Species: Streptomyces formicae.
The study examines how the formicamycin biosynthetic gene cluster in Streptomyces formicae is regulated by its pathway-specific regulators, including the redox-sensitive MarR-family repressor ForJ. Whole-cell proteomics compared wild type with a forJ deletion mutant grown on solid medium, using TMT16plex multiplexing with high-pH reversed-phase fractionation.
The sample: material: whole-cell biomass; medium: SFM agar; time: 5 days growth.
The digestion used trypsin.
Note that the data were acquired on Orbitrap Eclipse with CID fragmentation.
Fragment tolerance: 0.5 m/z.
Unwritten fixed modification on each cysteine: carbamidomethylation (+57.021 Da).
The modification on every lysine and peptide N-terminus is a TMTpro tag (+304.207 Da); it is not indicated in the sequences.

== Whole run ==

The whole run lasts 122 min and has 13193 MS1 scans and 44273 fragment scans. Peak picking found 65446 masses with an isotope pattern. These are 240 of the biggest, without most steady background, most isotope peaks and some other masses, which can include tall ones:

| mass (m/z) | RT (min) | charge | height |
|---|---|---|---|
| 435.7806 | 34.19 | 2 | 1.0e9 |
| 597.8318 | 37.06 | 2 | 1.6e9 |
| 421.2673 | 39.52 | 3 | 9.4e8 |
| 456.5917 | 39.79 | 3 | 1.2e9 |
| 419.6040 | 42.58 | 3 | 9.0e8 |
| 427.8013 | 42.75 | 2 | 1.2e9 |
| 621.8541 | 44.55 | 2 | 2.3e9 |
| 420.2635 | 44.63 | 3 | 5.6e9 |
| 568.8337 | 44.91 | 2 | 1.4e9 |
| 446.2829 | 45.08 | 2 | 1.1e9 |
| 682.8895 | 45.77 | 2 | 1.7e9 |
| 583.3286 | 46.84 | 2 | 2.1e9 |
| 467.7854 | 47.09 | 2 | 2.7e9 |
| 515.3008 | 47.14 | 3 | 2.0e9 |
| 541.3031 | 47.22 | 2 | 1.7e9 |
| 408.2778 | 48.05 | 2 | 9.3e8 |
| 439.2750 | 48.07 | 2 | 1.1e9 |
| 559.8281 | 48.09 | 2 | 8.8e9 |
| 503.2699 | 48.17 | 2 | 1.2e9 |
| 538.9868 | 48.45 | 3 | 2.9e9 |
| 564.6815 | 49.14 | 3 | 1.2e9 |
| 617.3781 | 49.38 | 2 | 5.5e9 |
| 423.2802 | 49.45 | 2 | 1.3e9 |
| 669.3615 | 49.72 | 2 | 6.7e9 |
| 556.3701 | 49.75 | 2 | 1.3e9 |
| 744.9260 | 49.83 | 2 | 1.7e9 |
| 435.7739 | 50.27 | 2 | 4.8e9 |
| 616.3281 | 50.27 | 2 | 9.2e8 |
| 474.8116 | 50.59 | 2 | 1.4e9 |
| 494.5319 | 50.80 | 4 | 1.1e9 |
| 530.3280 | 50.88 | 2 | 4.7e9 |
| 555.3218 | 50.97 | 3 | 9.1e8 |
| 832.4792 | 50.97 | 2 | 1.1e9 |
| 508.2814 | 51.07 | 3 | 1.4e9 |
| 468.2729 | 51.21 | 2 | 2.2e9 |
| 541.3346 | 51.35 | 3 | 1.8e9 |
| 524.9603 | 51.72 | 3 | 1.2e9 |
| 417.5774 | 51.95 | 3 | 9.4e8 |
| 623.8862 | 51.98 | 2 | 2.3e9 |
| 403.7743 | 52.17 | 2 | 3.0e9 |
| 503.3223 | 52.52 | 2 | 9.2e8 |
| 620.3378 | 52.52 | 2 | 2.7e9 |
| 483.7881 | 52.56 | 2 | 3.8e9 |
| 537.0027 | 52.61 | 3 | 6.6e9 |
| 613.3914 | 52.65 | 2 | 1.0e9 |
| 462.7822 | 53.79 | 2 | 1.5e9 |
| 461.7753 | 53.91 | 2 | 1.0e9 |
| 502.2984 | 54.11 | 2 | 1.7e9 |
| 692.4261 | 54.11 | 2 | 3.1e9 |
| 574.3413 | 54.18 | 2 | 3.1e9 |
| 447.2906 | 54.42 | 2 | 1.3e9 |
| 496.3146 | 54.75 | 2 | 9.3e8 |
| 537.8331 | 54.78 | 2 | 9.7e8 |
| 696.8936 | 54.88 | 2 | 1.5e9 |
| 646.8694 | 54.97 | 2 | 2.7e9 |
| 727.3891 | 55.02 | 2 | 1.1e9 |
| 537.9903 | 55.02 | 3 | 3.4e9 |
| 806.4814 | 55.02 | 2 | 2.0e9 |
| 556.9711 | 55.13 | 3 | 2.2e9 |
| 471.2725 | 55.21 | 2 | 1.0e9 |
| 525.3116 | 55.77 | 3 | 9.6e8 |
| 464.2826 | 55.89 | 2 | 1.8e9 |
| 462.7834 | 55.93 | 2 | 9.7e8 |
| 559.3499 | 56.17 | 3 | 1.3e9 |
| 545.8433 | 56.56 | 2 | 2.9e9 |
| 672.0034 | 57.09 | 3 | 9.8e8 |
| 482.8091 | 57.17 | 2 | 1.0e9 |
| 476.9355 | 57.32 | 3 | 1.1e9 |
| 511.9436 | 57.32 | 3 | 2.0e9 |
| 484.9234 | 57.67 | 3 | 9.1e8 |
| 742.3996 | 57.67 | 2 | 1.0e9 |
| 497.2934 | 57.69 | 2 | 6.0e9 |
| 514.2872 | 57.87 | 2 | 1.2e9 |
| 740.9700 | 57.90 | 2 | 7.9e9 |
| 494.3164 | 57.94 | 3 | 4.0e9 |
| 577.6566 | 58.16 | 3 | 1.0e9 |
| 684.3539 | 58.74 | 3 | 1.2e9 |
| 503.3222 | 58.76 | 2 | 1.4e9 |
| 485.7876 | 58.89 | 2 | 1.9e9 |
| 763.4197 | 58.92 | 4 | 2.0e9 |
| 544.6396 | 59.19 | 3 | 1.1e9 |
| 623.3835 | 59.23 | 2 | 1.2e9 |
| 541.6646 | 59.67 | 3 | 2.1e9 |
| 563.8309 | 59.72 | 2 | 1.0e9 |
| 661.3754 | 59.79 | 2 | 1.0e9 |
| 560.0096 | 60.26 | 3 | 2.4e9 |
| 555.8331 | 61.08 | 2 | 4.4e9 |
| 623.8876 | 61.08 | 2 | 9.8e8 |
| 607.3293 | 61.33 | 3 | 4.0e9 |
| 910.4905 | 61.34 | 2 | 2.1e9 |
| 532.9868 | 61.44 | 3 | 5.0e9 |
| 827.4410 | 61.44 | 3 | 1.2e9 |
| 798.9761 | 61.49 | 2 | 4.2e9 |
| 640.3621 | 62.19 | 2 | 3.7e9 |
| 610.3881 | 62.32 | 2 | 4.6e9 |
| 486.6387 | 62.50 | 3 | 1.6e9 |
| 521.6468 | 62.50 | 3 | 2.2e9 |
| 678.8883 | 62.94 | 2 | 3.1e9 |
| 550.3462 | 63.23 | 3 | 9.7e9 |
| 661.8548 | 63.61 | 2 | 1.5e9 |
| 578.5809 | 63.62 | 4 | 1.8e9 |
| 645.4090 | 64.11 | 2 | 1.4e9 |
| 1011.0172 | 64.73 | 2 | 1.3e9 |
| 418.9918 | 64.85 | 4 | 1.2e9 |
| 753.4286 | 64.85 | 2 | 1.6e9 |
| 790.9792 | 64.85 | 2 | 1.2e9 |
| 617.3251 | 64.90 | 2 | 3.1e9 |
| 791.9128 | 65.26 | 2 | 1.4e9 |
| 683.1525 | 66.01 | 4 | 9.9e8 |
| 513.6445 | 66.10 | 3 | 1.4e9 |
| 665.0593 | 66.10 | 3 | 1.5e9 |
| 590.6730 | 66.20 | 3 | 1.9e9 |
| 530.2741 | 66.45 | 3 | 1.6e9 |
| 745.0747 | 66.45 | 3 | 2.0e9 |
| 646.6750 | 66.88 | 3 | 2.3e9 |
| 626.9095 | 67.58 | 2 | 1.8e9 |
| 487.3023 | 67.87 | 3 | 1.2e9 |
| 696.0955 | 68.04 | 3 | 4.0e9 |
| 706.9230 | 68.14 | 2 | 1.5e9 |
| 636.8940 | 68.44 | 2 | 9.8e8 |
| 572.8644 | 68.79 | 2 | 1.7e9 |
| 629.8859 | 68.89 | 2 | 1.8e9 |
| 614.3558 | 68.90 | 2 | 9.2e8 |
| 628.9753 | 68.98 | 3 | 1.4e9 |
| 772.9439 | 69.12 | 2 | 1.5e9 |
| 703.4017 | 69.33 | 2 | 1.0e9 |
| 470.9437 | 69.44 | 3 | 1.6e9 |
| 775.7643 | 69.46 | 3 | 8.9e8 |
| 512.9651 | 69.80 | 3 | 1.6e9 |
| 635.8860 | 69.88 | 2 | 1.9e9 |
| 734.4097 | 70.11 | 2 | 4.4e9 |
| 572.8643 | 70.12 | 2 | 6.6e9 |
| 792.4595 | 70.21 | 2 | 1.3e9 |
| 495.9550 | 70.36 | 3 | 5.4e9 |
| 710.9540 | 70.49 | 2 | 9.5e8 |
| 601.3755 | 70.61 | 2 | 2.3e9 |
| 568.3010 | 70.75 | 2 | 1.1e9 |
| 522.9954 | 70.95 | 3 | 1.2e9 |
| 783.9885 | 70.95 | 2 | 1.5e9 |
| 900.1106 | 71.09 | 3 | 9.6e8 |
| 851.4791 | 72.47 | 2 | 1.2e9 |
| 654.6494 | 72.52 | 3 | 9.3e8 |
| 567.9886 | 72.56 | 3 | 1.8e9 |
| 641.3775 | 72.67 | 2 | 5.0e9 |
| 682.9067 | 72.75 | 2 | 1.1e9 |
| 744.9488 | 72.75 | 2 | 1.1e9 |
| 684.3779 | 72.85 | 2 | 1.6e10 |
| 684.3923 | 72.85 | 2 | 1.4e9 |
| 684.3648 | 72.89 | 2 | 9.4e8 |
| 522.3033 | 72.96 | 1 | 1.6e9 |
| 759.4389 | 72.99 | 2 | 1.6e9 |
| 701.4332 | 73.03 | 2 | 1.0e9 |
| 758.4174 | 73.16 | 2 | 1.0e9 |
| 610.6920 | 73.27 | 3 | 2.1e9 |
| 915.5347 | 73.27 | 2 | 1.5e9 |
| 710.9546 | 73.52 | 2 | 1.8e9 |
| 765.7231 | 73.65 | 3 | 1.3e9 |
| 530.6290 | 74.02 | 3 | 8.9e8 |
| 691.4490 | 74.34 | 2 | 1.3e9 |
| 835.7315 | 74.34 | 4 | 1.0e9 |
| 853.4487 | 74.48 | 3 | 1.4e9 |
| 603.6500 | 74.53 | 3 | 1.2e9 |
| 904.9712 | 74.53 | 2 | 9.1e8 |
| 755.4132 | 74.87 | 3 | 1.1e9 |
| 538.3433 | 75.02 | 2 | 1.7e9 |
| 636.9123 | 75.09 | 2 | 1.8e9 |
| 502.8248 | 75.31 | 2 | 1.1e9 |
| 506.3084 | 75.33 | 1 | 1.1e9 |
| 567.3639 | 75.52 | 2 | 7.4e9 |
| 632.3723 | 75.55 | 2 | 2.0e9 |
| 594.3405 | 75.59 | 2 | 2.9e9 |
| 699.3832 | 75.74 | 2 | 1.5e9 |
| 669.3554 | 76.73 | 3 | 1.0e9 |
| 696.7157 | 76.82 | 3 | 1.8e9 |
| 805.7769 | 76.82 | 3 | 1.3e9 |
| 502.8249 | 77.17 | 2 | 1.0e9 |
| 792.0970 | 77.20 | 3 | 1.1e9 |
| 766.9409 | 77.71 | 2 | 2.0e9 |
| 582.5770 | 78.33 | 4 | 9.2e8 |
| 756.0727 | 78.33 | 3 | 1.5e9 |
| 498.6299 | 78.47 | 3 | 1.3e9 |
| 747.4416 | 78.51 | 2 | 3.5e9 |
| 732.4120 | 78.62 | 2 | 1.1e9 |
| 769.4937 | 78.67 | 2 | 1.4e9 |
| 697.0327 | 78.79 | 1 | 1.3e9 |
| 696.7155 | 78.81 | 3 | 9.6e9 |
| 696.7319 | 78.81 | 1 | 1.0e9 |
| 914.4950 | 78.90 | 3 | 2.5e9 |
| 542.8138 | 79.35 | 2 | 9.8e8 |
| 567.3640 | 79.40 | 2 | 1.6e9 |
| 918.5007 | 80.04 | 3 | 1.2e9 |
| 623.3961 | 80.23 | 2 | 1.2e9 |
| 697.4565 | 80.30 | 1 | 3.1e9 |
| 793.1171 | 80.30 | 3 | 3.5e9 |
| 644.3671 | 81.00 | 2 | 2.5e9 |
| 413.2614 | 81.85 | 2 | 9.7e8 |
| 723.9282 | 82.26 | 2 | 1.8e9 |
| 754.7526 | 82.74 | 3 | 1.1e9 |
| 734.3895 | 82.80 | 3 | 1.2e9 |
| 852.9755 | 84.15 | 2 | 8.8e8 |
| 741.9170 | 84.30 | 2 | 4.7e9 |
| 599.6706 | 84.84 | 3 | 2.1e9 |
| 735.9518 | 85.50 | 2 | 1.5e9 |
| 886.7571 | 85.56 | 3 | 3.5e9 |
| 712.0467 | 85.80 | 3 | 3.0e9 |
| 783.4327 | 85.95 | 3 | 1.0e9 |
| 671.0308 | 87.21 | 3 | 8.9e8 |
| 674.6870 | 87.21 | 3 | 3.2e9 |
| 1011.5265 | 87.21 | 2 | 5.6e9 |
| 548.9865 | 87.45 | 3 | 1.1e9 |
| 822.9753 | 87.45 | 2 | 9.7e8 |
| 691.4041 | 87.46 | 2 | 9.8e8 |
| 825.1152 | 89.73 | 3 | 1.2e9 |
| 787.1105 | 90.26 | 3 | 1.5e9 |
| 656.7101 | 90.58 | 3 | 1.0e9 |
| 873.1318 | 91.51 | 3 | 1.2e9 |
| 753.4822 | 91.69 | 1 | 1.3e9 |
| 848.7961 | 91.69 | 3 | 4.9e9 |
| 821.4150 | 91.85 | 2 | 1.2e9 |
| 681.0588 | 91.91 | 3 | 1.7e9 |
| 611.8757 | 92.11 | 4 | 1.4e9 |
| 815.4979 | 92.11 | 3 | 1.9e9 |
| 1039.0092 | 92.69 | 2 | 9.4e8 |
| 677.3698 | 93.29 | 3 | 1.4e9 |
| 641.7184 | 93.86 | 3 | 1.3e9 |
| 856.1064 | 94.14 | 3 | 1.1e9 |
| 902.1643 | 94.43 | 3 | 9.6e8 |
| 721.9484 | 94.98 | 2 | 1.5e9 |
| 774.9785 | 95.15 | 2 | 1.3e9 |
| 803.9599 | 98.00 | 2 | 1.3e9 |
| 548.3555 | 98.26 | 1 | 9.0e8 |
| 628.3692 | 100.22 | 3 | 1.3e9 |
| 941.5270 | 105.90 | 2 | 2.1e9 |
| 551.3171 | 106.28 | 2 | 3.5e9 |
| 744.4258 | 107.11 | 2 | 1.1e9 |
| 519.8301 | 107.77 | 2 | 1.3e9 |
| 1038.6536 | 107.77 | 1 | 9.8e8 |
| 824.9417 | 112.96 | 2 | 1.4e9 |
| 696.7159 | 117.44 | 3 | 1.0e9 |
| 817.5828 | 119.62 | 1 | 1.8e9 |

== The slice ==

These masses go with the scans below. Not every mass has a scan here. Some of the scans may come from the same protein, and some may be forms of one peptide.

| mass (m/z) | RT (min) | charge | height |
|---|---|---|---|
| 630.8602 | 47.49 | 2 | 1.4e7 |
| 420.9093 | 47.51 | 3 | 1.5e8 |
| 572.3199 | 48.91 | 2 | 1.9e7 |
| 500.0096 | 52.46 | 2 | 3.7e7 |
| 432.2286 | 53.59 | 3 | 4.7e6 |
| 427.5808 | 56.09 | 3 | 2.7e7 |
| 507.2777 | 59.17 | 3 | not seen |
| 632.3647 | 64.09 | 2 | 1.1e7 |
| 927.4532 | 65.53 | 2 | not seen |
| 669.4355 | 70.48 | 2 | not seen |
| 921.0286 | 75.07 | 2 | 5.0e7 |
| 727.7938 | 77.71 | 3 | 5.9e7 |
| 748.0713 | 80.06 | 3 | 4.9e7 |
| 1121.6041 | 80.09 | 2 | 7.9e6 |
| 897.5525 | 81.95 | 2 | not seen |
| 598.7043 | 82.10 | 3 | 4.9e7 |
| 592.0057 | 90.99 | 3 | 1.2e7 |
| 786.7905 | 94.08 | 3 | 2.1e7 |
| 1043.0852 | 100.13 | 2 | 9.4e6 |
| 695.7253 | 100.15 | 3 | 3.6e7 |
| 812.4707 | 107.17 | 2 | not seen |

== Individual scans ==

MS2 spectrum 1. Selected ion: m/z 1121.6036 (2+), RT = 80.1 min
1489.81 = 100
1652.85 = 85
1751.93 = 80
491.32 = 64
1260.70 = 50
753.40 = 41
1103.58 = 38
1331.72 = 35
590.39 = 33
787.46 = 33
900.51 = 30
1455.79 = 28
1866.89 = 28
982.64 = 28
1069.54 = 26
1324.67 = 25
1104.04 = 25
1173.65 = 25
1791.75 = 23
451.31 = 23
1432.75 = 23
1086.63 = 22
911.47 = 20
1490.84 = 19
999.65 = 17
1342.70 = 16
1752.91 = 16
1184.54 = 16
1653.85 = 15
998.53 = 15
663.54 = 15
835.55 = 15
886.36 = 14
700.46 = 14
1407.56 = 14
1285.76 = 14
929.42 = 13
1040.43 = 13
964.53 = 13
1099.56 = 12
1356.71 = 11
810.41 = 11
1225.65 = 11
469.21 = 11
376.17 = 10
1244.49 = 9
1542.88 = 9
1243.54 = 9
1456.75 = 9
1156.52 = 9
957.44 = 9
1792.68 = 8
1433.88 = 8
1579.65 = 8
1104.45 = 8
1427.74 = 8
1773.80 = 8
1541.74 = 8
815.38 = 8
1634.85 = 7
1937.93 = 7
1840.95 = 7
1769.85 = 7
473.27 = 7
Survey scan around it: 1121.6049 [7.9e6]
Ranked matches: {"ADVYGTASSSVLSGGLAAVGR": "secure"}
Source protein: PNPLA domain-containing protein (KY5_6746c, A0A291QJW7)
Peak identities: 1489.81 -> y17; 1652.85 -> y18; 1751.93 -> y19; 491.32 -> b2; 1260.70 -> y14; 753.40 -> b4; 1331.72 -> y15; 590.39 -> b3; 787.46 -> y9; 900.51 -> y10; 1455.79 -> b12; 1866.89 -> y20; 982.64 -> b7 or y11-NH3; 1069.54 -> b8; 1324.67 -> b11-H2O; 1173.65 -> y13; 1432.75 -> y16; 1086.63 -> y12; 911.47 -> b6; 1490.84 -> y17 iso1; 999.65 -> y11; 1342.70 -> b11; 1752.91 -> y19 iso1; 1653.85 -> y18 iso1; 700.46 -> y8; 964.53 -> b7-H2O; 810.41 -> b5; 1225.65 -> b10-H2O; 376.17 -> b1; 1542.88 -> b13; 1243.54 -> b10; 1456.75 -> b12 iso1; 1156.52 -> b9; 1433.88 -> y16 iso1; 1427.74 -> a12; 1634.85 -> y18-H2O; 1840.95 -> b17; 1769.85 -> b16

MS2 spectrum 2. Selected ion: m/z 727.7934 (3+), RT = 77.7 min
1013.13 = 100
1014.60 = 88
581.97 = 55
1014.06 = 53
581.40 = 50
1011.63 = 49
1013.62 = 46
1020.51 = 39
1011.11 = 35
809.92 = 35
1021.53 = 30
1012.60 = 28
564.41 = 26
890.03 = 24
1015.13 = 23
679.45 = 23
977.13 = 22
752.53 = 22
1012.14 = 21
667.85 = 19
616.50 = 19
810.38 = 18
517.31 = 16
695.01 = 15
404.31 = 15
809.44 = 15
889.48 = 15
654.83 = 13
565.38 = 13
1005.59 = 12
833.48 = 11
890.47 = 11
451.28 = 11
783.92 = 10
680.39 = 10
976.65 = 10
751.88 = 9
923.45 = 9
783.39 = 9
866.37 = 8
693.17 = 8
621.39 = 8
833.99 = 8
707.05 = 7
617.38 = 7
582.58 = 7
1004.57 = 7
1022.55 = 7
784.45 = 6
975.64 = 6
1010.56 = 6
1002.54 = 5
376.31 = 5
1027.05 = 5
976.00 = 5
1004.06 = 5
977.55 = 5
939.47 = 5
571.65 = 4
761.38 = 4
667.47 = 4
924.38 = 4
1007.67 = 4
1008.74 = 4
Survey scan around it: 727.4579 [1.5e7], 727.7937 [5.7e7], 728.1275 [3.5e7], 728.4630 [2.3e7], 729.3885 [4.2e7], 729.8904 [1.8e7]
Ranked matches: {"VLVIKPEDDLK": "secure"}
Source protein: PNPLA domain-containing protein (KY5_6746c, A0A291QJW7)
Peak identities: 581.40 -> b5++; 1020.51 -> y6; 809.92 -> b9++; 1021.53 -> y6 iso1; 564.41 -> y2; 890.03 -> y10++; 679.45 -> y3; 616.50 -> b3; 517.31 -> b2; 404.31 -> b1; 565.38 -> y2 iso1; 833.48 -> y9++; 451.28 -> y1; 680.39 -> y3 iso1; 751.88 -> b8++; 923.45 -> y5; 783.39 -> y8++; 866.37 -> b10++; 617.38 -> b3 iso1; 1002.54 -> y6-H2O; 376.31 -> a1; 924.38 -> y5 iso1

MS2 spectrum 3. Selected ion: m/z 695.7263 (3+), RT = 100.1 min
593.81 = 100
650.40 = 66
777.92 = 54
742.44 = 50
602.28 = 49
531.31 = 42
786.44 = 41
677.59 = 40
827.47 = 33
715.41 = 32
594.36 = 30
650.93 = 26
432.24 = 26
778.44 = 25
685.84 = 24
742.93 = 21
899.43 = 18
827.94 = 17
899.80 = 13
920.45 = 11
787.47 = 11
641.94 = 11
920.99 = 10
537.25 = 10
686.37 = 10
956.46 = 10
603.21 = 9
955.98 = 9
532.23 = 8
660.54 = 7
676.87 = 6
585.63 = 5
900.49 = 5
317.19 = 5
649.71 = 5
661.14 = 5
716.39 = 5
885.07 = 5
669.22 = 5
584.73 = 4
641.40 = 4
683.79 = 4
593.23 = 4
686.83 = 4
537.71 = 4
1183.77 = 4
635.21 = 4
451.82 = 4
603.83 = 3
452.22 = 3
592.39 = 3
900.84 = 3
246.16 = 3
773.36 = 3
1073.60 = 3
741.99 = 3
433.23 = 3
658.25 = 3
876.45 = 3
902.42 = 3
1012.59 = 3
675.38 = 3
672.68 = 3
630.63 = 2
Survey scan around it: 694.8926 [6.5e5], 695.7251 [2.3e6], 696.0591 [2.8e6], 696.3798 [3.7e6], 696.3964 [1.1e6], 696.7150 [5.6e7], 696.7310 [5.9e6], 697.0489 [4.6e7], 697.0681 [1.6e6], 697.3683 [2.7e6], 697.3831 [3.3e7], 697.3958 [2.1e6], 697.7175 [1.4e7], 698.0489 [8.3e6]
Ranked matches: {"GSGPGLEGNLLALAVDAAR": "secure"}
Source protein: methylmalonyl-CoA mutase (KY5_0406, A0A291Q1Q7)
Peak identities: 593.81 -> b10++; 650.40 -> b11++; 777.92 -> b14++; 602.28 -> y6; 531.31 -> y5; 786.44 -> y8; 827.47 -> b15++; 715.41 -> y7; 432.24 -> y4; 685.84 -> b12++; 899.43 -> y9; 920.45 -> b17++; 787.47 -> y8 iso1; 537.25 -> b9++; 956.46 -> b18++; 603.21 -> y6 iso1; 532.23 -> y5 iso1; 676.87 -> b12-H2O++; 317.19 -> y3; 716.39 -> y7 iso1; 885.07 -> b16++; 641.40 -> b11-H2O++; 1183.77 -> y12; 592.39 -> y12++; 246.16 -> y2; 773.36 -> b6; 1073.60 -> b9; 741.99 -> y15++; 433.23 -> y4 iso1; 902.42 -> b7; 1012.59 -> y10

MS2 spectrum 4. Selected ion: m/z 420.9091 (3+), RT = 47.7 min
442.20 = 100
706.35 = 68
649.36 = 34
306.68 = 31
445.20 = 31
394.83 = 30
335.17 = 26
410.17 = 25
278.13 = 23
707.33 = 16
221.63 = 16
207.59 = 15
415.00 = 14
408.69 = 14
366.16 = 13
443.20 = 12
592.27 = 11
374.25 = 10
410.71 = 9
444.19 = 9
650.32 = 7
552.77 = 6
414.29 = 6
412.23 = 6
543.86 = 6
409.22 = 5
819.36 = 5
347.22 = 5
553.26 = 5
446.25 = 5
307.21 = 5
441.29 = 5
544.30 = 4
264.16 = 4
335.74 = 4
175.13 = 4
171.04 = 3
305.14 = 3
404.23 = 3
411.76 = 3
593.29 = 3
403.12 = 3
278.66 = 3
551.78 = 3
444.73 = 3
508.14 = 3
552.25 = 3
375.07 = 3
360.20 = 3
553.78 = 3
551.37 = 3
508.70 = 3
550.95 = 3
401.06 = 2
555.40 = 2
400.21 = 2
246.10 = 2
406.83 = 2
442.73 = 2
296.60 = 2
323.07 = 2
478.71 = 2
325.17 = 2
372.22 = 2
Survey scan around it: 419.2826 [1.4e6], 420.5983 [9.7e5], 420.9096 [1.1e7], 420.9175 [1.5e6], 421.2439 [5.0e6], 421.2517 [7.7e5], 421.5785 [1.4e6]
Ranked matches: {"HLGGFAQAR": "secure"}
Source protein: Aminodeoxychorismate lyase (KY5_2538, A0A291Q7P6)
Peak identities: 442.20 -> b1; 706.35 -> y7; 649.36 -> y6; 306.68 -> b3++; 445.20 -> y4; 335.17 -> b4++; 410.17 -> y8++; 278.13 -> b2++; 707.33 -> y7 iso1; 221.63 -> b1++; 415.00 -> precursor-H2O+++; 408.69 -> b5++; 592.27 -> y5; 374.25 -> y3; 650.32 -> y6 iso1; 414.29 -> a1; 543.86 -> b8++; 819.36 -> y8; 446.25 -> y4 iso1; 175.13 -> y1; 593.29 -> y5 iso1; 375.07 -> y3 iso1; 555.40 -> b2; 246.10 -> y2; 296.60 -> y5++; 325.17 -> y6++

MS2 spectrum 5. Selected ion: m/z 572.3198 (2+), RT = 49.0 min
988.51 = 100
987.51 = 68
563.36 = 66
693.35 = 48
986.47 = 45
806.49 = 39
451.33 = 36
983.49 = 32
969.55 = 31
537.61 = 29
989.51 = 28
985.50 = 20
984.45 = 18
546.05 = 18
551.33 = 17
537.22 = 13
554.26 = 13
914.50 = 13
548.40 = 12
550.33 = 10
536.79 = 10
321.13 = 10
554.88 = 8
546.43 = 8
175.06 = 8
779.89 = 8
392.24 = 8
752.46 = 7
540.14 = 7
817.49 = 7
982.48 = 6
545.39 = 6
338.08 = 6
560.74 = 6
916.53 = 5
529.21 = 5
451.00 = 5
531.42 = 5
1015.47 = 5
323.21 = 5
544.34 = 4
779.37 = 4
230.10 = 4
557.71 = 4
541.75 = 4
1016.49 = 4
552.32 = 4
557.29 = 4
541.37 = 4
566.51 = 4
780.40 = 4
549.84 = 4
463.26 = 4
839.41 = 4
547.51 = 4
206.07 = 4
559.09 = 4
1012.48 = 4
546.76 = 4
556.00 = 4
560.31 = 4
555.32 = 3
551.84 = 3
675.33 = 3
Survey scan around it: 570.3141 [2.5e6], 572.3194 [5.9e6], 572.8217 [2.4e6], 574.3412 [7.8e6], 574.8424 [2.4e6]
Ranked matches: {"SATELYR": "probable"}
Source protein: Sporulation associated protein (KY5_3856, A0A291QBM6)
Peak identities: 563.36 -> precursor-H2O++; 693.35 -> b4; 806.49 -> b5; 451.33 -> y3; 969.55 -> b6; 321.13 -> y2-NH3; 546.43 -> b3-H2O; 175.06 -> y1; 392.24 -> b1; 752.46 -> y6; 338.08 -> y2; 463.26 -> b2; 675.33 -> b4-H2O

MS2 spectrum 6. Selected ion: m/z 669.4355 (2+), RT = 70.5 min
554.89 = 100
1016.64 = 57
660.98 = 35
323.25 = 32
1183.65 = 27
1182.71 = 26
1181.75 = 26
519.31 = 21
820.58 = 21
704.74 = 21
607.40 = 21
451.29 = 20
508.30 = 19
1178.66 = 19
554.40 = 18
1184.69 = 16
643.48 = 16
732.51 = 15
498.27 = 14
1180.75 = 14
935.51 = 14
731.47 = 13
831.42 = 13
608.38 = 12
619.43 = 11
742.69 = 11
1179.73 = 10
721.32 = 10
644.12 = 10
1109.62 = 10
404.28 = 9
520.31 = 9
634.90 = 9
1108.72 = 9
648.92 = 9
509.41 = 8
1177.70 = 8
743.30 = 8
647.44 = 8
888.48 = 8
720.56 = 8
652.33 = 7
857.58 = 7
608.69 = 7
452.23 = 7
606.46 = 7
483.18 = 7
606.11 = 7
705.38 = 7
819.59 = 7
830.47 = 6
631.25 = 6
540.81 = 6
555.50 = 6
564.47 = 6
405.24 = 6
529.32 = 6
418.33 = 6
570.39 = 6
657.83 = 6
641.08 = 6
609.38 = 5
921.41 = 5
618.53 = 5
Ranked matches: {"VDVIVGK": "probable"}
Source protein: Holliday junction branch migration complex subunit RuvB (ruvB, A0ABY3WR03)
Peak identities: 519.31 -> b2; 607.40 -> y3; 451.29 -> y1; 508.30 -> y2; 731.47 -> b4; 404.28 -> b1; 520.31 -> b2 iso1; 509.41 -> y2 iso1; 720.56 -> y4; 452.23 -> y1 iso1; 819.59 -> y5; 830.47 -> b5

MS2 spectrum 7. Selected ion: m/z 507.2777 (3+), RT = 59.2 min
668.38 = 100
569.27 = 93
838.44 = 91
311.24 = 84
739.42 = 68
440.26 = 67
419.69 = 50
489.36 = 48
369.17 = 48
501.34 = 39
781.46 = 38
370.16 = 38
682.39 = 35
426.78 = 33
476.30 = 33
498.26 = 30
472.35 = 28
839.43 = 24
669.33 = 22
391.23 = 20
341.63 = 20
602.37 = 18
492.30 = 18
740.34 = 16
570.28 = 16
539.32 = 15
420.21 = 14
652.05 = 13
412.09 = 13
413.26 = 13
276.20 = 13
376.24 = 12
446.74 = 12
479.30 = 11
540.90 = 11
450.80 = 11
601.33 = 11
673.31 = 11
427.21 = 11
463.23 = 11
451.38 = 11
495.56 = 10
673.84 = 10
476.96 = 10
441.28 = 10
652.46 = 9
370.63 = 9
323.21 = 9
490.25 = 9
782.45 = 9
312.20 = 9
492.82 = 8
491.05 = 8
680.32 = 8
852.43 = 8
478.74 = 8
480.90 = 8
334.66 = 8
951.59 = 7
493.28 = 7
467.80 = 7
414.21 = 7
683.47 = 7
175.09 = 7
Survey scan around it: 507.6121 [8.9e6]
Ranked matches: {"AYELGLEAGHR": "secure"}
Source protein: PNPLA domain-containing protein (KY5_6746c, A0A291QJW7)
Peak identities: 668.38 -> b3; 569.27 -> y5; 838.44 -> b5; 739.42 -> y7; 440.26 -> y4; 419.69 -> b5++; 369.17 -> y3; 501.34 -> precursor-H2O+++; 781.46 -> b4; 682.39 -> y6; 426.78 -> y8++; 476.30 -> b6++; 839.43 -> b5 iso1; 669.33 -> b3 iso1; 341.63 -> y6++; 740.34 -> y7 iso1; 570.28 -> y5 iso1; 539.32 -> b2; 276.20 -> y5-H2O++; 376.24 -> b1; 540.90 -> b7++; 673.31 -> b10++; 441.28 -> y4 iso1; 782.45 -> b4 iso1; 312.20 -> y2; 852.43 -> y8; 334.66 -> b3++; 951.59 -> b6; 683.47 -> y6 iso1; 175.09 -> y1

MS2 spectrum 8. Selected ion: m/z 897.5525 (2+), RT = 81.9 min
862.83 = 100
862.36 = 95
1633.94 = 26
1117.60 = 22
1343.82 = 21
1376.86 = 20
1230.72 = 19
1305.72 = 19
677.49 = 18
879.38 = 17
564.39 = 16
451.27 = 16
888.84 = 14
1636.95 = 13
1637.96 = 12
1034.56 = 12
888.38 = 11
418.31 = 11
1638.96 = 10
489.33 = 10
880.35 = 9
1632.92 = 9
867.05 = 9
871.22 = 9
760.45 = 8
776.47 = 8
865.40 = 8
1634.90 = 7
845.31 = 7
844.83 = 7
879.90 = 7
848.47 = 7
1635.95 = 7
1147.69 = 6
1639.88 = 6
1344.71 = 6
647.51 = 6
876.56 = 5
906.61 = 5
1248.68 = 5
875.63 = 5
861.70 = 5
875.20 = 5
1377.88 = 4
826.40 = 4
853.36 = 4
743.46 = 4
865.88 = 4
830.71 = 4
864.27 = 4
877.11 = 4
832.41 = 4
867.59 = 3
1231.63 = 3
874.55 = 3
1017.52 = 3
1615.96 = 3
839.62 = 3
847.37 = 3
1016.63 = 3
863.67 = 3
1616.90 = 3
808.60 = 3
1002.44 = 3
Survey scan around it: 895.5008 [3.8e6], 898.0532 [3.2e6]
Ranked matches: {"LAGTIQNDILK": "secure"}
Source protein: methylmalonyl-CoA mutase (KY5_0406, A0A291Q1Q7)
Peak identities: 1117.60 -> b8; 1343.82 -> b10; 1376.86 -> y10; 1230.72 -> b9; 1305.72 -> y9; 677.49 -> y3; 564.39 -> y2; 451.27 -> y1; 888.84 -> precursor-H2O++; 1034.56 -> y6; 418.31 -> b1; 489.33 -> b2; 760.45 -> b5; 1147.69 -> y7; 1344.71 -> b10 iso1; 647.51 -> b4; 906.61 -> y5; 1248.68 -> y8; 1377.88 -> y10 iso1; 743.46 -> b5-NH3; 1017.52 -> y6-NH3; 1016.63 -> y6-H2O; 1002.44 -> b7

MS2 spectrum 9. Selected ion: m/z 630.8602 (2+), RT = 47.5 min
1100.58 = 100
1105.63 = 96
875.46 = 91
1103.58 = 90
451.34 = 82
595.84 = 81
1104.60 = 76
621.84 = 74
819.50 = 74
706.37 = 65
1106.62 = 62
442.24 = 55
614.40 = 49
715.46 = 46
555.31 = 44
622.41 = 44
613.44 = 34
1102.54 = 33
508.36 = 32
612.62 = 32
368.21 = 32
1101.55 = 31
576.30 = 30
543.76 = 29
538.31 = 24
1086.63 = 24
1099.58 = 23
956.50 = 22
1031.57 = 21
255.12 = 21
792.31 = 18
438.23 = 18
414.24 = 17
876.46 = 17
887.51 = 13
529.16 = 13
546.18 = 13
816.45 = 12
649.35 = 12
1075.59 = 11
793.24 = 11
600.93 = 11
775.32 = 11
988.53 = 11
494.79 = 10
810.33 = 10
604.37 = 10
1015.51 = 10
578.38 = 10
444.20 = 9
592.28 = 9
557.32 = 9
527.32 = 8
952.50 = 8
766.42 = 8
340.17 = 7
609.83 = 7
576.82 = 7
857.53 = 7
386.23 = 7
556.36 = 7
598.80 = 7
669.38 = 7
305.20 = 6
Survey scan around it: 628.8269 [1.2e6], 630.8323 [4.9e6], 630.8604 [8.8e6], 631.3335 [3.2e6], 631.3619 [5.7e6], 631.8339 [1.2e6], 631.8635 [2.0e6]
The same neutral mass as scan 4, at another charge and at about the same time. The peaks in common include scan 4's b1, b2, b8++, y5, y6, y7 and y8.
Ranked matches: {"HLGGFAQAR": "secure"}
Source protein: Aminodeoxychorismate lyase (KY5_2538, A0A291Q7P6)
Peak identities: 621.84 -> precursor-H2O++; 819.50 -> y8; 706.37 -> y7; 442.24 -> b1; 555.31 -> b2; 508.36 -> b7++; 543.76 -> b8++; 1086.63 -> b8; 414.24 -> a1; 887.51 -> b6; 816.45 -> b5; 649.35 -> y6; 1015.51 -> b7; 592.28 -> y5; 527.32 -> a2; 556.36 -> b2 iso1; 669.38 -> b4

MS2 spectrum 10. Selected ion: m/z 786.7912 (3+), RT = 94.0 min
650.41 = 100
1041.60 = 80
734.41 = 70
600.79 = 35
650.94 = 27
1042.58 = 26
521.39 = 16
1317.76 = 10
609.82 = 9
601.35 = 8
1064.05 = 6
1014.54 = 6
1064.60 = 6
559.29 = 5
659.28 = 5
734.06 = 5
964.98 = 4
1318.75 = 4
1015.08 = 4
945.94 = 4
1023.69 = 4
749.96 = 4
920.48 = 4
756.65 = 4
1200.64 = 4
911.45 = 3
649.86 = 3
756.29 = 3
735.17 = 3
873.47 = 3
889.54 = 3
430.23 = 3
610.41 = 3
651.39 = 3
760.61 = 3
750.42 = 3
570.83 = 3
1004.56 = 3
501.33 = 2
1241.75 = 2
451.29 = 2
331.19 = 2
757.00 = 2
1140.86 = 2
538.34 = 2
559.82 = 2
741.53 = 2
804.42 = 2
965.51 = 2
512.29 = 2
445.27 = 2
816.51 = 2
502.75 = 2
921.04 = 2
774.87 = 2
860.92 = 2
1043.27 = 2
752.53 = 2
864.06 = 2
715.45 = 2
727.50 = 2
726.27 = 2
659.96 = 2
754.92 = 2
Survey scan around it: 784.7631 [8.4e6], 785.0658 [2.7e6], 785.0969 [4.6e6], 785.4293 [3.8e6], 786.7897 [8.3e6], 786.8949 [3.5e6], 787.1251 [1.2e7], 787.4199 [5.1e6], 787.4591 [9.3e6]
Ranked matches: {"TVLDGVDLTVPAGTTLAVVGR": "secure"}
Source protein: ABC transporter ATP-binding protein (KY5_2387c, A0A291Q7C7)
Peak identities: 650.41 -> b10-H2O++; 1041.60 -> y11; 734.41 -> b12-H2O++; 1042.58 -> y11 iso1; 521.39 -> y11++; 1317.76 -> b10; 609.82 -> b9++; 1014.54 -> b18++; 1318.75 -> b10 iso1; 1200.64 -> b9-H2O; 873.47 -> y9; 889.54 -> b6; 430.23 -> y4; 570.83 -> y12++; 1004.56 -> b7; 501.33 -> y5; 1241.75 -> y13; 331.19 -> y3; 1140.86 -> y12; 816.51 -> y8

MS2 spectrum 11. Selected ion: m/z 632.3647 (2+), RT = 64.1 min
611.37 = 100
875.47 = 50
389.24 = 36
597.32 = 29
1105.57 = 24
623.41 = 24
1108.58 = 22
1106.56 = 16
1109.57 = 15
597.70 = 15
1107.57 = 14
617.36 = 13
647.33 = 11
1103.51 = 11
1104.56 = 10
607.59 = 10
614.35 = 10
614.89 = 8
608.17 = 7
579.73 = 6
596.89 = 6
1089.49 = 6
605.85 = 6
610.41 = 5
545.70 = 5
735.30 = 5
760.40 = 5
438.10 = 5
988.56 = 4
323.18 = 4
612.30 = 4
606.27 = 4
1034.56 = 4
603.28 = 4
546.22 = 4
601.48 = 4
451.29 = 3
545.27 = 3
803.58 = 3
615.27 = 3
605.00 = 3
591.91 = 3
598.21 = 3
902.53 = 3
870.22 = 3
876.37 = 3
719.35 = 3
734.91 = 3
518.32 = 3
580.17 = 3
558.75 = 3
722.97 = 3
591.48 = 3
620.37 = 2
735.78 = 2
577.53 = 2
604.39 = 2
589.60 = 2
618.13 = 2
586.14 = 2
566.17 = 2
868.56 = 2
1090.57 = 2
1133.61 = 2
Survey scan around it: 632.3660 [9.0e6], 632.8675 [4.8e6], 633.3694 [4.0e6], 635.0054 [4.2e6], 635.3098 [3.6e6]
Ranked matches: {"GGVELDLTR": "secure"}
Source protein: Phosphate regulon transcriptional regulatory protein PhoB (SphR) (KY5_7481, A0A291QLB7)
Peak identities: 875.47 -> b6; 389.24 -> y3; 623.41 -> precursor-H2O++; 617.36 -> y5; 647.33 -> b4; 760.40 -> b5; 988.56 -> b7; 902.53 -> y8; 876.37 -> b6 iso1; 518.32 -> b3

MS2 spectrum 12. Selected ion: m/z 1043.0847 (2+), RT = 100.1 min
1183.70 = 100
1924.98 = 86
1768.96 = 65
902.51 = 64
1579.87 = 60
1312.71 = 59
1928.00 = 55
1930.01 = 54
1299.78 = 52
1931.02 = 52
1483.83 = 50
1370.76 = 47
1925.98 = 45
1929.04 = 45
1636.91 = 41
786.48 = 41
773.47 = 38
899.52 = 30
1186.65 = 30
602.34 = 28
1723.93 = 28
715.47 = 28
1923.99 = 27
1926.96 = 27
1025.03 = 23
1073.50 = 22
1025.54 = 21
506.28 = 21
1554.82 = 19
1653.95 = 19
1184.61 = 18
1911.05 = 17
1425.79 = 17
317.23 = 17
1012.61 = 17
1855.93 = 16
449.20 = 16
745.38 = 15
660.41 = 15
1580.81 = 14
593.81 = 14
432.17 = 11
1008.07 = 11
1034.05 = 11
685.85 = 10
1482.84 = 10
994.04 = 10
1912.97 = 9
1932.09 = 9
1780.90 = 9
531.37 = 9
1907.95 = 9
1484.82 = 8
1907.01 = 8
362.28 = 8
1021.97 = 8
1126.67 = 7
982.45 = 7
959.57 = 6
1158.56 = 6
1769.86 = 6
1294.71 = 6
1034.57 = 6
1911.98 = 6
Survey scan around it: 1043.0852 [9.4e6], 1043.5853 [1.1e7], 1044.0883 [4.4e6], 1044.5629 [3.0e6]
The same neutral mass as scan 3, in a different charge state and at about the same time. Shared peaks include that scan's y4, y5, y6, y7, y8, y9, y10 and y12.
Ranked matches: {"GSGPGLEGNLLALAVDAAR": "secure"}
Source protein: methylmalonyl-CoA mutase (KY5_0406, A0A291Q1Q7)
Peak identities: 1183.70 -> y12; 1768.96 -> b16; 902.51 -> b7; 1579.87 -> y16; 1312.71 -> y13; 1299.78 -> b11; 1483.83 -> b13; 1370.76 -> b12; 1636.91 -> y17; 786.48 -> y8; 773.47 -> b6; 899.52 -> y9; 1186.65 -> b10; 602.34 -> y6; 1723.93 -> y18; 715.47 -> y7; 1073.50 -> b9; 506.28 -> b3; 1554.82 -> b14; 1653.95 -> b15; 1184.61 -> y12 iso1; 1911.05 -> b18; 1425.79 -> y14; 317.23 -> y3; 1012.61 -> y10; 449.20 -> b2; 745.38 -> a6; 660.41 -> b5; 1580.81 -> y16 iso1; 432.17 -> y4; 1034.05 -> precursor-H2O++; 1482.84 -> y15; 531.37 -> y5; 1484.82 -> b13 iso1; 362.28 -> b1; 1126.67 -> y11; 959.57 -> b8; 1158.56 -> a10; 1769.86 -> b16 iso1; 1294.71 -> y13-H2O; 1911.98 -> b18 iso1

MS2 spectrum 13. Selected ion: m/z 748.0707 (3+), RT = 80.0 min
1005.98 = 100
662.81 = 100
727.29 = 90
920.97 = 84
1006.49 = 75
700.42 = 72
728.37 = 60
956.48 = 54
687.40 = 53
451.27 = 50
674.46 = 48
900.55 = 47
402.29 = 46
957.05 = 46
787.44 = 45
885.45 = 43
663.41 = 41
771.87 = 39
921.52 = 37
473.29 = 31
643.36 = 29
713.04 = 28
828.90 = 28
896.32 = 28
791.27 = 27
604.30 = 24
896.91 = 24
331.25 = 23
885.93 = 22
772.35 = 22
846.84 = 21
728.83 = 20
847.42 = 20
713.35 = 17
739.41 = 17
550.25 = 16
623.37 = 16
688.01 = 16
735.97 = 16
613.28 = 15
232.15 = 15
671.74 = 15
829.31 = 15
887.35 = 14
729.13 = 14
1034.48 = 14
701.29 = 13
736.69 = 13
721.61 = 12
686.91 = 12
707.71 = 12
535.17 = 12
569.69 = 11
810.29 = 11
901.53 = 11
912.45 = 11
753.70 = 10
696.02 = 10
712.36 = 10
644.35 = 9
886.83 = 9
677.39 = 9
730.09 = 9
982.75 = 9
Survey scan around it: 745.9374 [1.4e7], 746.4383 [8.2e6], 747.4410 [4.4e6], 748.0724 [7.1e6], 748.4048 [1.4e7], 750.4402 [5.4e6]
The same neutral mass as scan 1, at another charge and at about the same time. The peaks in common include that scan's y8, y9 and y10.
Ranked matches: {"ADVYGTASSSVLSGGLAAVGR": "secure"}
Source protein: PNPLA domain-containing protein (KY5_6746c, A0A291QJW7)
Peak identities: 1005.98 -> b19++; 662.81 -> b11-H2O++; 920.97 -> b17++; 700.42 -> y8; 956.48 -> b18++; 900.55 -> y10; 402.29 -> y4; 787.44 -> y9; 885.45 -> b16++; 771.87 -> b13++; 473.29 -> y5; 643.36 -> y7; 828.90 -> b15++; 331.25 -> y3; 613.28 -> b10-H2O++; 232.15 -> y2; 1034.48 -> b20++; 701.29 -> y8 iso1; 901.53 -> y10 iso1; 644.35 -> y7 iso1

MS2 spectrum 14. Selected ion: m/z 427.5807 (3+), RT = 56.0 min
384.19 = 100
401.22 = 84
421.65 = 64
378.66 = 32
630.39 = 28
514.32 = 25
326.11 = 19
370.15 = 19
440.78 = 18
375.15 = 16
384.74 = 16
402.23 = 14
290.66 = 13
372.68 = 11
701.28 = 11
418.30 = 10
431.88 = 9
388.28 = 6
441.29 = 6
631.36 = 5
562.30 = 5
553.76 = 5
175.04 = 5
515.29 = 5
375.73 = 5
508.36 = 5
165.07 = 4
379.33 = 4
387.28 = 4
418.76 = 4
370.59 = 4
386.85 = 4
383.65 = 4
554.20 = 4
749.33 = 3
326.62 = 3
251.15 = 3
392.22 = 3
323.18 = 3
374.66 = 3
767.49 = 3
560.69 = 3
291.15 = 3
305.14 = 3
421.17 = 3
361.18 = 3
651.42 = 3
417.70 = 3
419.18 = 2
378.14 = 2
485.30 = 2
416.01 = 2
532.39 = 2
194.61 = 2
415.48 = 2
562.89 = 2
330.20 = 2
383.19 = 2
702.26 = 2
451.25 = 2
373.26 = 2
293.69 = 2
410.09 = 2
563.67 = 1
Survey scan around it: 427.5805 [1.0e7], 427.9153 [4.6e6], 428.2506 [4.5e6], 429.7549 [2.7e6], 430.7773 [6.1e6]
Ranked matches: {"LPDHLPER": "secure"}
Source protein: non-specific serine/threonine protein kinase (KY5_4866, A0A291QEG9)
Peak identities: 401.22 -> y3; 421.65 -> precursor-H2O+++; 630.39 -> b3; 514.32 -> y4; 326.11 -> y5++; 440.78 -> b5++; 402.23 -> y3 iso1; 418.30 -> b1; 431.88 -> b5-H2O++; 631.36 -> b3 iso1; 175.04 -> y1; 383.65 -> y6++; 767.49 -> b4; 651.42 -> y5

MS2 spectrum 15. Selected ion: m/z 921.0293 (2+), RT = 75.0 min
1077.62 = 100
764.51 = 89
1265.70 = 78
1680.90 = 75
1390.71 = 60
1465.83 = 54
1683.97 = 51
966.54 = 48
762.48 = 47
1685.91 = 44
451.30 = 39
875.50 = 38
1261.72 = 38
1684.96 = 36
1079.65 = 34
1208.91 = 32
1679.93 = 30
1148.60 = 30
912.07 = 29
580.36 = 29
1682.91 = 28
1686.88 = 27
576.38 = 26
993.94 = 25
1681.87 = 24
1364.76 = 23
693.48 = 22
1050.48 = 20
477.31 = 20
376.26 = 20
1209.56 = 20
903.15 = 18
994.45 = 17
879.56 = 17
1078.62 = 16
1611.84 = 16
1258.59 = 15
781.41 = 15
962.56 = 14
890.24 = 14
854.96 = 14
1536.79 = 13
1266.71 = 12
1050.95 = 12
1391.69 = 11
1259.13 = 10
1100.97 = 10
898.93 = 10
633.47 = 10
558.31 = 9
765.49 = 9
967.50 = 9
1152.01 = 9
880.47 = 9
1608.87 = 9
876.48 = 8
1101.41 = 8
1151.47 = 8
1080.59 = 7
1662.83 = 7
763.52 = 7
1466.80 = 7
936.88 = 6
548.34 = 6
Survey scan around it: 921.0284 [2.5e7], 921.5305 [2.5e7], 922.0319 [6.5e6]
Ranked matches: {"ATVGEISDALEK": "secure"}
Source protein: methylmalonyl-CoA mutase (KY5_0406, A0A291Q1Q7)
Peak identities: 1077.62 -> b8; 764.51 -> y4; 1265.70 -> y9; 1390.71 -> b11; 1465.83 -> y11; 966.54 -> y6; 762.48 -> b5; 451.30 -> y1; 875.50 -> b6; 1261.72 -> b10; 1079.65 -> y7; 1208.91 -> y8; 1148.60 -> b9; 912.07 -> precursor-H2O++; 580.36 -> y2; 576.38 -> b3; 1364.76 -> y10; 693.48 -> y3; 477.31 -> b2; 376.26 -> b1; 879.56 -> y5; 1078.62 -> b8 iso1; 962.56 -> b7; 1266.71 -> y9 iso1; 1391.69 -> b11 iso1; 633.47 -> b4 or y9++; 558.31 -> b3-H2O; 765.49 -> y4 iso1; 967.50 -> y6 iso1; 880.47 -> y5 iso1; 876.48 -> b6 iso1; 1080.59 -> y7 iso1; 763.52 -> b5 iso1; 1466.80 -> y11 iso1; 548.34 -> a3

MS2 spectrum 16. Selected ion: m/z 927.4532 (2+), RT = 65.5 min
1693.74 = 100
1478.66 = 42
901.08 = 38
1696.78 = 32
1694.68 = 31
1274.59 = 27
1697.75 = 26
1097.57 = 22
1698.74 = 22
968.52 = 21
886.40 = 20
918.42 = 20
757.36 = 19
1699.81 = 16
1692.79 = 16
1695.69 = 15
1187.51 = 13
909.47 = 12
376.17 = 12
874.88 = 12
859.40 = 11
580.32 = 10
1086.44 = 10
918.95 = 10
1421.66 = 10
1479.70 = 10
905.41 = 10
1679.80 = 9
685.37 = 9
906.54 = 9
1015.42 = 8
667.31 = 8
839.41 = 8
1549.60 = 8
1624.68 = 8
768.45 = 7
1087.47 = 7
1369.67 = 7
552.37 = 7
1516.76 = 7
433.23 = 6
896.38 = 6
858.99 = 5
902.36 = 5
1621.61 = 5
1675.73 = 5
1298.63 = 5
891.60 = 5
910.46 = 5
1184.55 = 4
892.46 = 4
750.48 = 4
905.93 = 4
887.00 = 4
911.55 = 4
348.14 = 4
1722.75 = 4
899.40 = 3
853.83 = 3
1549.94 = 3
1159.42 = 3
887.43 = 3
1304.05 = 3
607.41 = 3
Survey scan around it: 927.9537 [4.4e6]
Ranked matches: {"AGFSTAEESNAFYR": "secure"}
Source protein: methylmalonyl-CoA mutase (KY5_0406, A0A291Q1Q7)
Peak identities: 1478.66 -> y13; 1274.59 -> y11; 1097.57 -> b8; 968.52 -> b7; 886.40 -> y7; 918.42 -> precursor-H2O++; 757.36 -> y6; 1187.51 -> y10; 376.17 -> b1; 580.32 -> b3; 1086.44 -> y9; 1421.66 -> y12; 1479.70 -> y13 iso1; 1679.80 -> b13; 1015.42 -> y8; 667.31 -> b4; 839.41 -> b6; 768.45 -> b5; 1087.47 -> y9 iso1; 1369.67 -> b11; 552.37 -> a3; 1516.76 -> b12; 433.23 -> b2; 1298.63 -> b10; 1184.55 -> b9; 750.48 -> b5-H2O; 348.14 -> a1

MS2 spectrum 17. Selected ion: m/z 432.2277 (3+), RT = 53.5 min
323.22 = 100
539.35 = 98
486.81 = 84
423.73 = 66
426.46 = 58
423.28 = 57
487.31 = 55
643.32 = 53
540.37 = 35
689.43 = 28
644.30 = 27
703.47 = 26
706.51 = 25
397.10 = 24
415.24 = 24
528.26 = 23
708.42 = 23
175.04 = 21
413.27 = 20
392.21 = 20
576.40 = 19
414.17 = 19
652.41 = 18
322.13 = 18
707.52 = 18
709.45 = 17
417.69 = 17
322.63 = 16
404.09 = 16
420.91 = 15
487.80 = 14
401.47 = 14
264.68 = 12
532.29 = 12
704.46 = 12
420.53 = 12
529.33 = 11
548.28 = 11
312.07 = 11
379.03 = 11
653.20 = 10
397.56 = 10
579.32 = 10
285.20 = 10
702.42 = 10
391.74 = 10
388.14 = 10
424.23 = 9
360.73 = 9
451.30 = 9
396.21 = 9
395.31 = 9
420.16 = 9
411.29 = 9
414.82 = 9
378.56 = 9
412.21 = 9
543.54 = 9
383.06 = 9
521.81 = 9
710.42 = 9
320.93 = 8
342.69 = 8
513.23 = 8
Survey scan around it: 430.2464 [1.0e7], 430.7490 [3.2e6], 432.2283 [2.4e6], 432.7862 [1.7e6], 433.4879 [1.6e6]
Ranked matches: {"SFLDDTHR": "secure"}
Source protein: Oxidoreductase (KY5_1978c, A0A291Q661)
Peak identities: 539.35 -> b2; 426.46 -> precursor-H2O+++; 643.32 -> y5; 540.37 -> b2 iso1; 644.30 -> y5 iso1; 528.26 -> y4; 175.04 -> y1; 413.27 -> y3; 392.21 -> b1; 652.41 -> b3; 322.13 -> y5++; 264.68 -> y4++; 396.21 -> y3-NH3

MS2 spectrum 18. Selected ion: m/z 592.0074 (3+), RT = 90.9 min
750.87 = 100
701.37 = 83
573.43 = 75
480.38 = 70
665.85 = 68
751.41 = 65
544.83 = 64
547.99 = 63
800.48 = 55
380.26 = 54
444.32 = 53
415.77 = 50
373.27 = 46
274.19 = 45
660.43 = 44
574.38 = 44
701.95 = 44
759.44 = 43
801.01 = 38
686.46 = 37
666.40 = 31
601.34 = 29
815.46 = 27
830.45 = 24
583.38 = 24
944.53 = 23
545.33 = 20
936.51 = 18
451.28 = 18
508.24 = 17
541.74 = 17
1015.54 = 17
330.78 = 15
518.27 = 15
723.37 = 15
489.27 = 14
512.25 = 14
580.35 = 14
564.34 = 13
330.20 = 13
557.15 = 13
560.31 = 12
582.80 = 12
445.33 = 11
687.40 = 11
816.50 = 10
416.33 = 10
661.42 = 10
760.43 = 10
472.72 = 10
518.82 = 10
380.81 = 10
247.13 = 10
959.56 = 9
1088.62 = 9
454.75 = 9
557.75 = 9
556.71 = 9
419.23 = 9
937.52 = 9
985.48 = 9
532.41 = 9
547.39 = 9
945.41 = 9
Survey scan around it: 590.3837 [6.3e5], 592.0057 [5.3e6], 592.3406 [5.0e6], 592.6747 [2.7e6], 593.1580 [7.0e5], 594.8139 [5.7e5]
Ranked matches: {"NLQVAEELEAVVR": "secure"}
Source protein: Pseudouridine-5'-phosphate glycosidase (psuG, A0A291Q5A5)
Peak identities: 750.87 -> b11++; 701.37 -> b10++; 573.43 -> y5; 480.38 -> b6++; 665.85 -> b9++; 544.83 -> b7++; 800.48 -> b12++; 444.32 -> y4; 373.27 -> y3; 274.19 -> y2; 660.43 -> b3; 759.44 -> b4; 686.46 -> y6; 601.34 -> b8++; 815.46 -> y7; 830.45 -> b5; 944.53 -> y8; 508.24 -> y9++; 1015.54 -> y9; 445.33 -> y4 iso1; 687.40 -> y6 iso1; 816.50 -> y7 iso1; 661.42 -> b3 iso1; 760.43 -> b4 iso1; 472.72 -> y8++; 959.56 -> b6; 1088.62 -> b7; 557.75 -> y10++; 419.23 -> b1; 532.41 -> b2; 945.41 -> y8 iso1

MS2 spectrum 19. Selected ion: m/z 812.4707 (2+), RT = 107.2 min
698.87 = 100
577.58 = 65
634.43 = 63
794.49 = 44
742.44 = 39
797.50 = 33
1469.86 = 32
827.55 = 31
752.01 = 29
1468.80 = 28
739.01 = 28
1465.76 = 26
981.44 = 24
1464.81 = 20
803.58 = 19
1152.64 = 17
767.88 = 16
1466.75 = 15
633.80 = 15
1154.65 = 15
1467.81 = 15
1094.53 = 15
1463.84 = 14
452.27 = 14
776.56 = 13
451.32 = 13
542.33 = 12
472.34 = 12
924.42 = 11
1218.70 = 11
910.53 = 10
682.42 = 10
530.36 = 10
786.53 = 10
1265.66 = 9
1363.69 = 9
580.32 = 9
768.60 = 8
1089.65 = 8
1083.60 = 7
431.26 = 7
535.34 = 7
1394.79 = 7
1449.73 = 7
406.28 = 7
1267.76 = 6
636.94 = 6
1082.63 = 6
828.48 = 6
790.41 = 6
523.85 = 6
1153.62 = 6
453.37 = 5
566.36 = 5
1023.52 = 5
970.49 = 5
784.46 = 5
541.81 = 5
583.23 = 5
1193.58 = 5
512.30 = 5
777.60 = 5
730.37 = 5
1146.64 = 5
Ranked matches: {"TEFDLLELLAR": "probable"}
Source protein: Phosphate regulon transcriptional regulatory protein PhoB (SphR) (KY5_7481, A0A291QLB7)
Peak identities: 797.50 -> b4; 827.55 -> y7; 803.58 -> precursor-H2O++; 1152.64 -> b7; 472.34 -> y4; 1218.70 -> y10; 910.53 -> b5; 682.42 -> b3; 1265.66 -> b8; 1089.65 -> y9; 535.34 -> b2; 1449.73 -> b10; 406.28 -> b1; 828.48 -> y7 iso1; 1153.62 -> b7 iso1; 1023.52 -> b6; 583.23 -> y5-H2O

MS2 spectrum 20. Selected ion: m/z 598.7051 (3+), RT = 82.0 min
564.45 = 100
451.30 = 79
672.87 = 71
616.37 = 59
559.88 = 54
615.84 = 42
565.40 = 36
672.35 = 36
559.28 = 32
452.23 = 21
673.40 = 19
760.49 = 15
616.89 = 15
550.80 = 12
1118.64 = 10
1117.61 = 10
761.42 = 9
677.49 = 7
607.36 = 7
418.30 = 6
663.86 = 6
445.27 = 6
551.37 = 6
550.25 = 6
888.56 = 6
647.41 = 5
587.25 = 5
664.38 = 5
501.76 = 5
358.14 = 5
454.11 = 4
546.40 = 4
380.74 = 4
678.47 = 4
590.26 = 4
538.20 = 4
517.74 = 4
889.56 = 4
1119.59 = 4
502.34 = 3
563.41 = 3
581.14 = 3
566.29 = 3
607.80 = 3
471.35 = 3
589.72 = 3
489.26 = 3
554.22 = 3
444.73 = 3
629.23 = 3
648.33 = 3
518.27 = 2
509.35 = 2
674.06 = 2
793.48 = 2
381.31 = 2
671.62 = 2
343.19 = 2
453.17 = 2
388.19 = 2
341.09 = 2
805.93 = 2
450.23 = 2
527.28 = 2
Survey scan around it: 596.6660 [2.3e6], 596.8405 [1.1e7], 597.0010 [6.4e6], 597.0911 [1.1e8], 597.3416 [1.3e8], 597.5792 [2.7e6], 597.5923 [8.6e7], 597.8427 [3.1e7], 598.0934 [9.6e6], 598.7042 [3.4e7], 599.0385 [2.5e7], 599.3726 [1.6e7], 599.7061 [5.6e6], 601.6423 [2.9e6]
The same neutral mass as scan 8, at another charge and at about the same time. Shared peaks include that scan's b1, b2, b4, b5, b8, y1, y2 and y3.
Ranked matches: {"LAGTIQNDILK": "secure"}
Source protein: methylmalonyl-CoA mutase (KY5_0406, A0A291Q1Q7)
Peak identities: 564.45 -> y2; 451.30 -> y1; 672.87 -> b10++; 615.84 -> b9++; 565.40 -> y2 iso1; 559.28 -> b8++; 452.23 -> y1 iso1; 760.49 -> b5; 550.80 -> b8-H2O++ or b8-NH3++; 1117.61 -> b8; 761.42 -> b5 iso1; 677.49 -> y3; 418.30 -> b1; 888.56 -> b6; 647.41 -> b4; 501.76 -> b7++; 380.74 -> b5++; 471.35 -> b2-H2O; 489.26 -> b2; 648.33 -> b4 iso1

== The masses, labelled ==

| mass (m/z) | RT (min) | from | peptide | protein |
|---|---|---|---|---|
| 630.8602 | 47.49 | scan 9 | HLGGFAQAR | Aminodeoxychorismate lyase (A0A291Q7P6) |
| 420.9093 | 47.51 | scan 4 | HLGGFAQAR | Aminodeoxychorismate lyase (A0A291Q7P6) |
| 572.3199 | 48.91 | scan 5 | SATELYR | Sporulation associated protein (A0A291QBM6) |
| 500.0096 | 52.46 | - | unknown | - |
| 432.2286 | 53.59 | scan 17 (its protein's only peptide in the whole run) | SFLDDTHR | Oxidoreductase (A0A291Q661) (rests on one peptide) |
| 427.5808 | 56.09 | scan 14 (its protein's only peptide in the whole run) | LPDHLPER | non-specific serine/threonine protein kinase (A0A291QEG9) (rests on one peptide) |
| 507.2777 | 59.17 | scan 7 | AYELGLEAGHR | PNPLA domain-containing protein (A0A291QJW7) |
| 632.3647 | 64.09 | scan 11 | GGVELDLTR | Phosphate regulon transcriptional regulatory protein PhoB (SphR) (A0A291QLB7) |
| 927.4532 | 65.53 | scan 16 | AGFSTAEESNAFYR | methylmalonyl-CoA mutase (A0A291Q1Q7) |
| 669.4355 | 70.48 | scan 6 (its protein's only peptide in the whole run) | VDVIVGK | ruvB (rests on one peptide) |
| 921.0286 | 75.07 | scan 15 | ATVGEISDALEK | methylmalonyl-CoA mutase (A0A291Q1Q7) |
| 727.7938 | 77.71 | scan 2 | VLVIKPEDDLK | PNPLA domain-containing protein (A0A291QJW7) |
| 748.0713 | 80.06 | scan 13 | ADVYGTASSSVLSGGLAAVGR | PNPLA domain-containing protein (A0A291QJW7) |
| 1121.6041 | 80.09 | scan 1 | ADVYGTASSSVLSGGLAAVGR | PNPLA domain-containing protein (A0A291QJW7) |
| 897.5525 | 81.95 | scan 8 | LAGTIQNDILK | methylmalonyl-CoA mutase (A0A291Q1Q7) |
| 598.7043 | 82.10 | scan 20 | LAGTIQNDILK | methylmalonyl-CoA mutase (A0A291Q1Q7) |
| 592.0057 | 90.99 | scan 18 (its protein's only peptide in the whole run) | NLQVAEELEAVVR | psuG (rests on one peptide) |
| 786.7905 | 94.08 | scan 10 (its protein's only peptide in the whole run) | TVLDGVDLTVPAGTTLAVVGR | ABC transporter ATP-binding protein (A0A291Q7C7) (rests on one peptide) |
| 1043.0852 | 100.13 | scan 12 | GSGPGLEGNLLALAVDAAR | methylmalonyl-CoA mutase (A0A291Q1Q7) |
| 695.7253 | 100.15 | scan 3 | GSGPGLEGNLLALAVDAAR | methylmalonyl-CoA mutase (A0A291Q1Q7) |
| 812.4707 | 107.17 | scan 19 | TEFDLLELLAR | Phosphate regulon transcriptional regulatory protein PhoB (SphR) (A0A291QLB7) |

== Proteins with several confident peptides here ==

- Scans 1, 2, 7 and 13: 3 peptides of PNPLA domain-containing protein (KY5_6746c, A0A291QJW7). These scans cover residues 38-58, 251-261 and 278-288 of its 316 residues.
- Scans 3, 8, 12, 15, 16 and 20: 4 peptides of methylmalonyl-CoA mutase (KY5_0406, A0A291Q1Q7). These scans cover residues 93-106, 195-205, 525-543 and 546-557 of its 733 residues.
- Scans 11 and 19: 2 peptides of Phosphate regulon transcriptional regulatory protein PhoB (SphR) (KY5_7481, A0A291QLB7). These scans cover residues 167-186 of its 247 residues.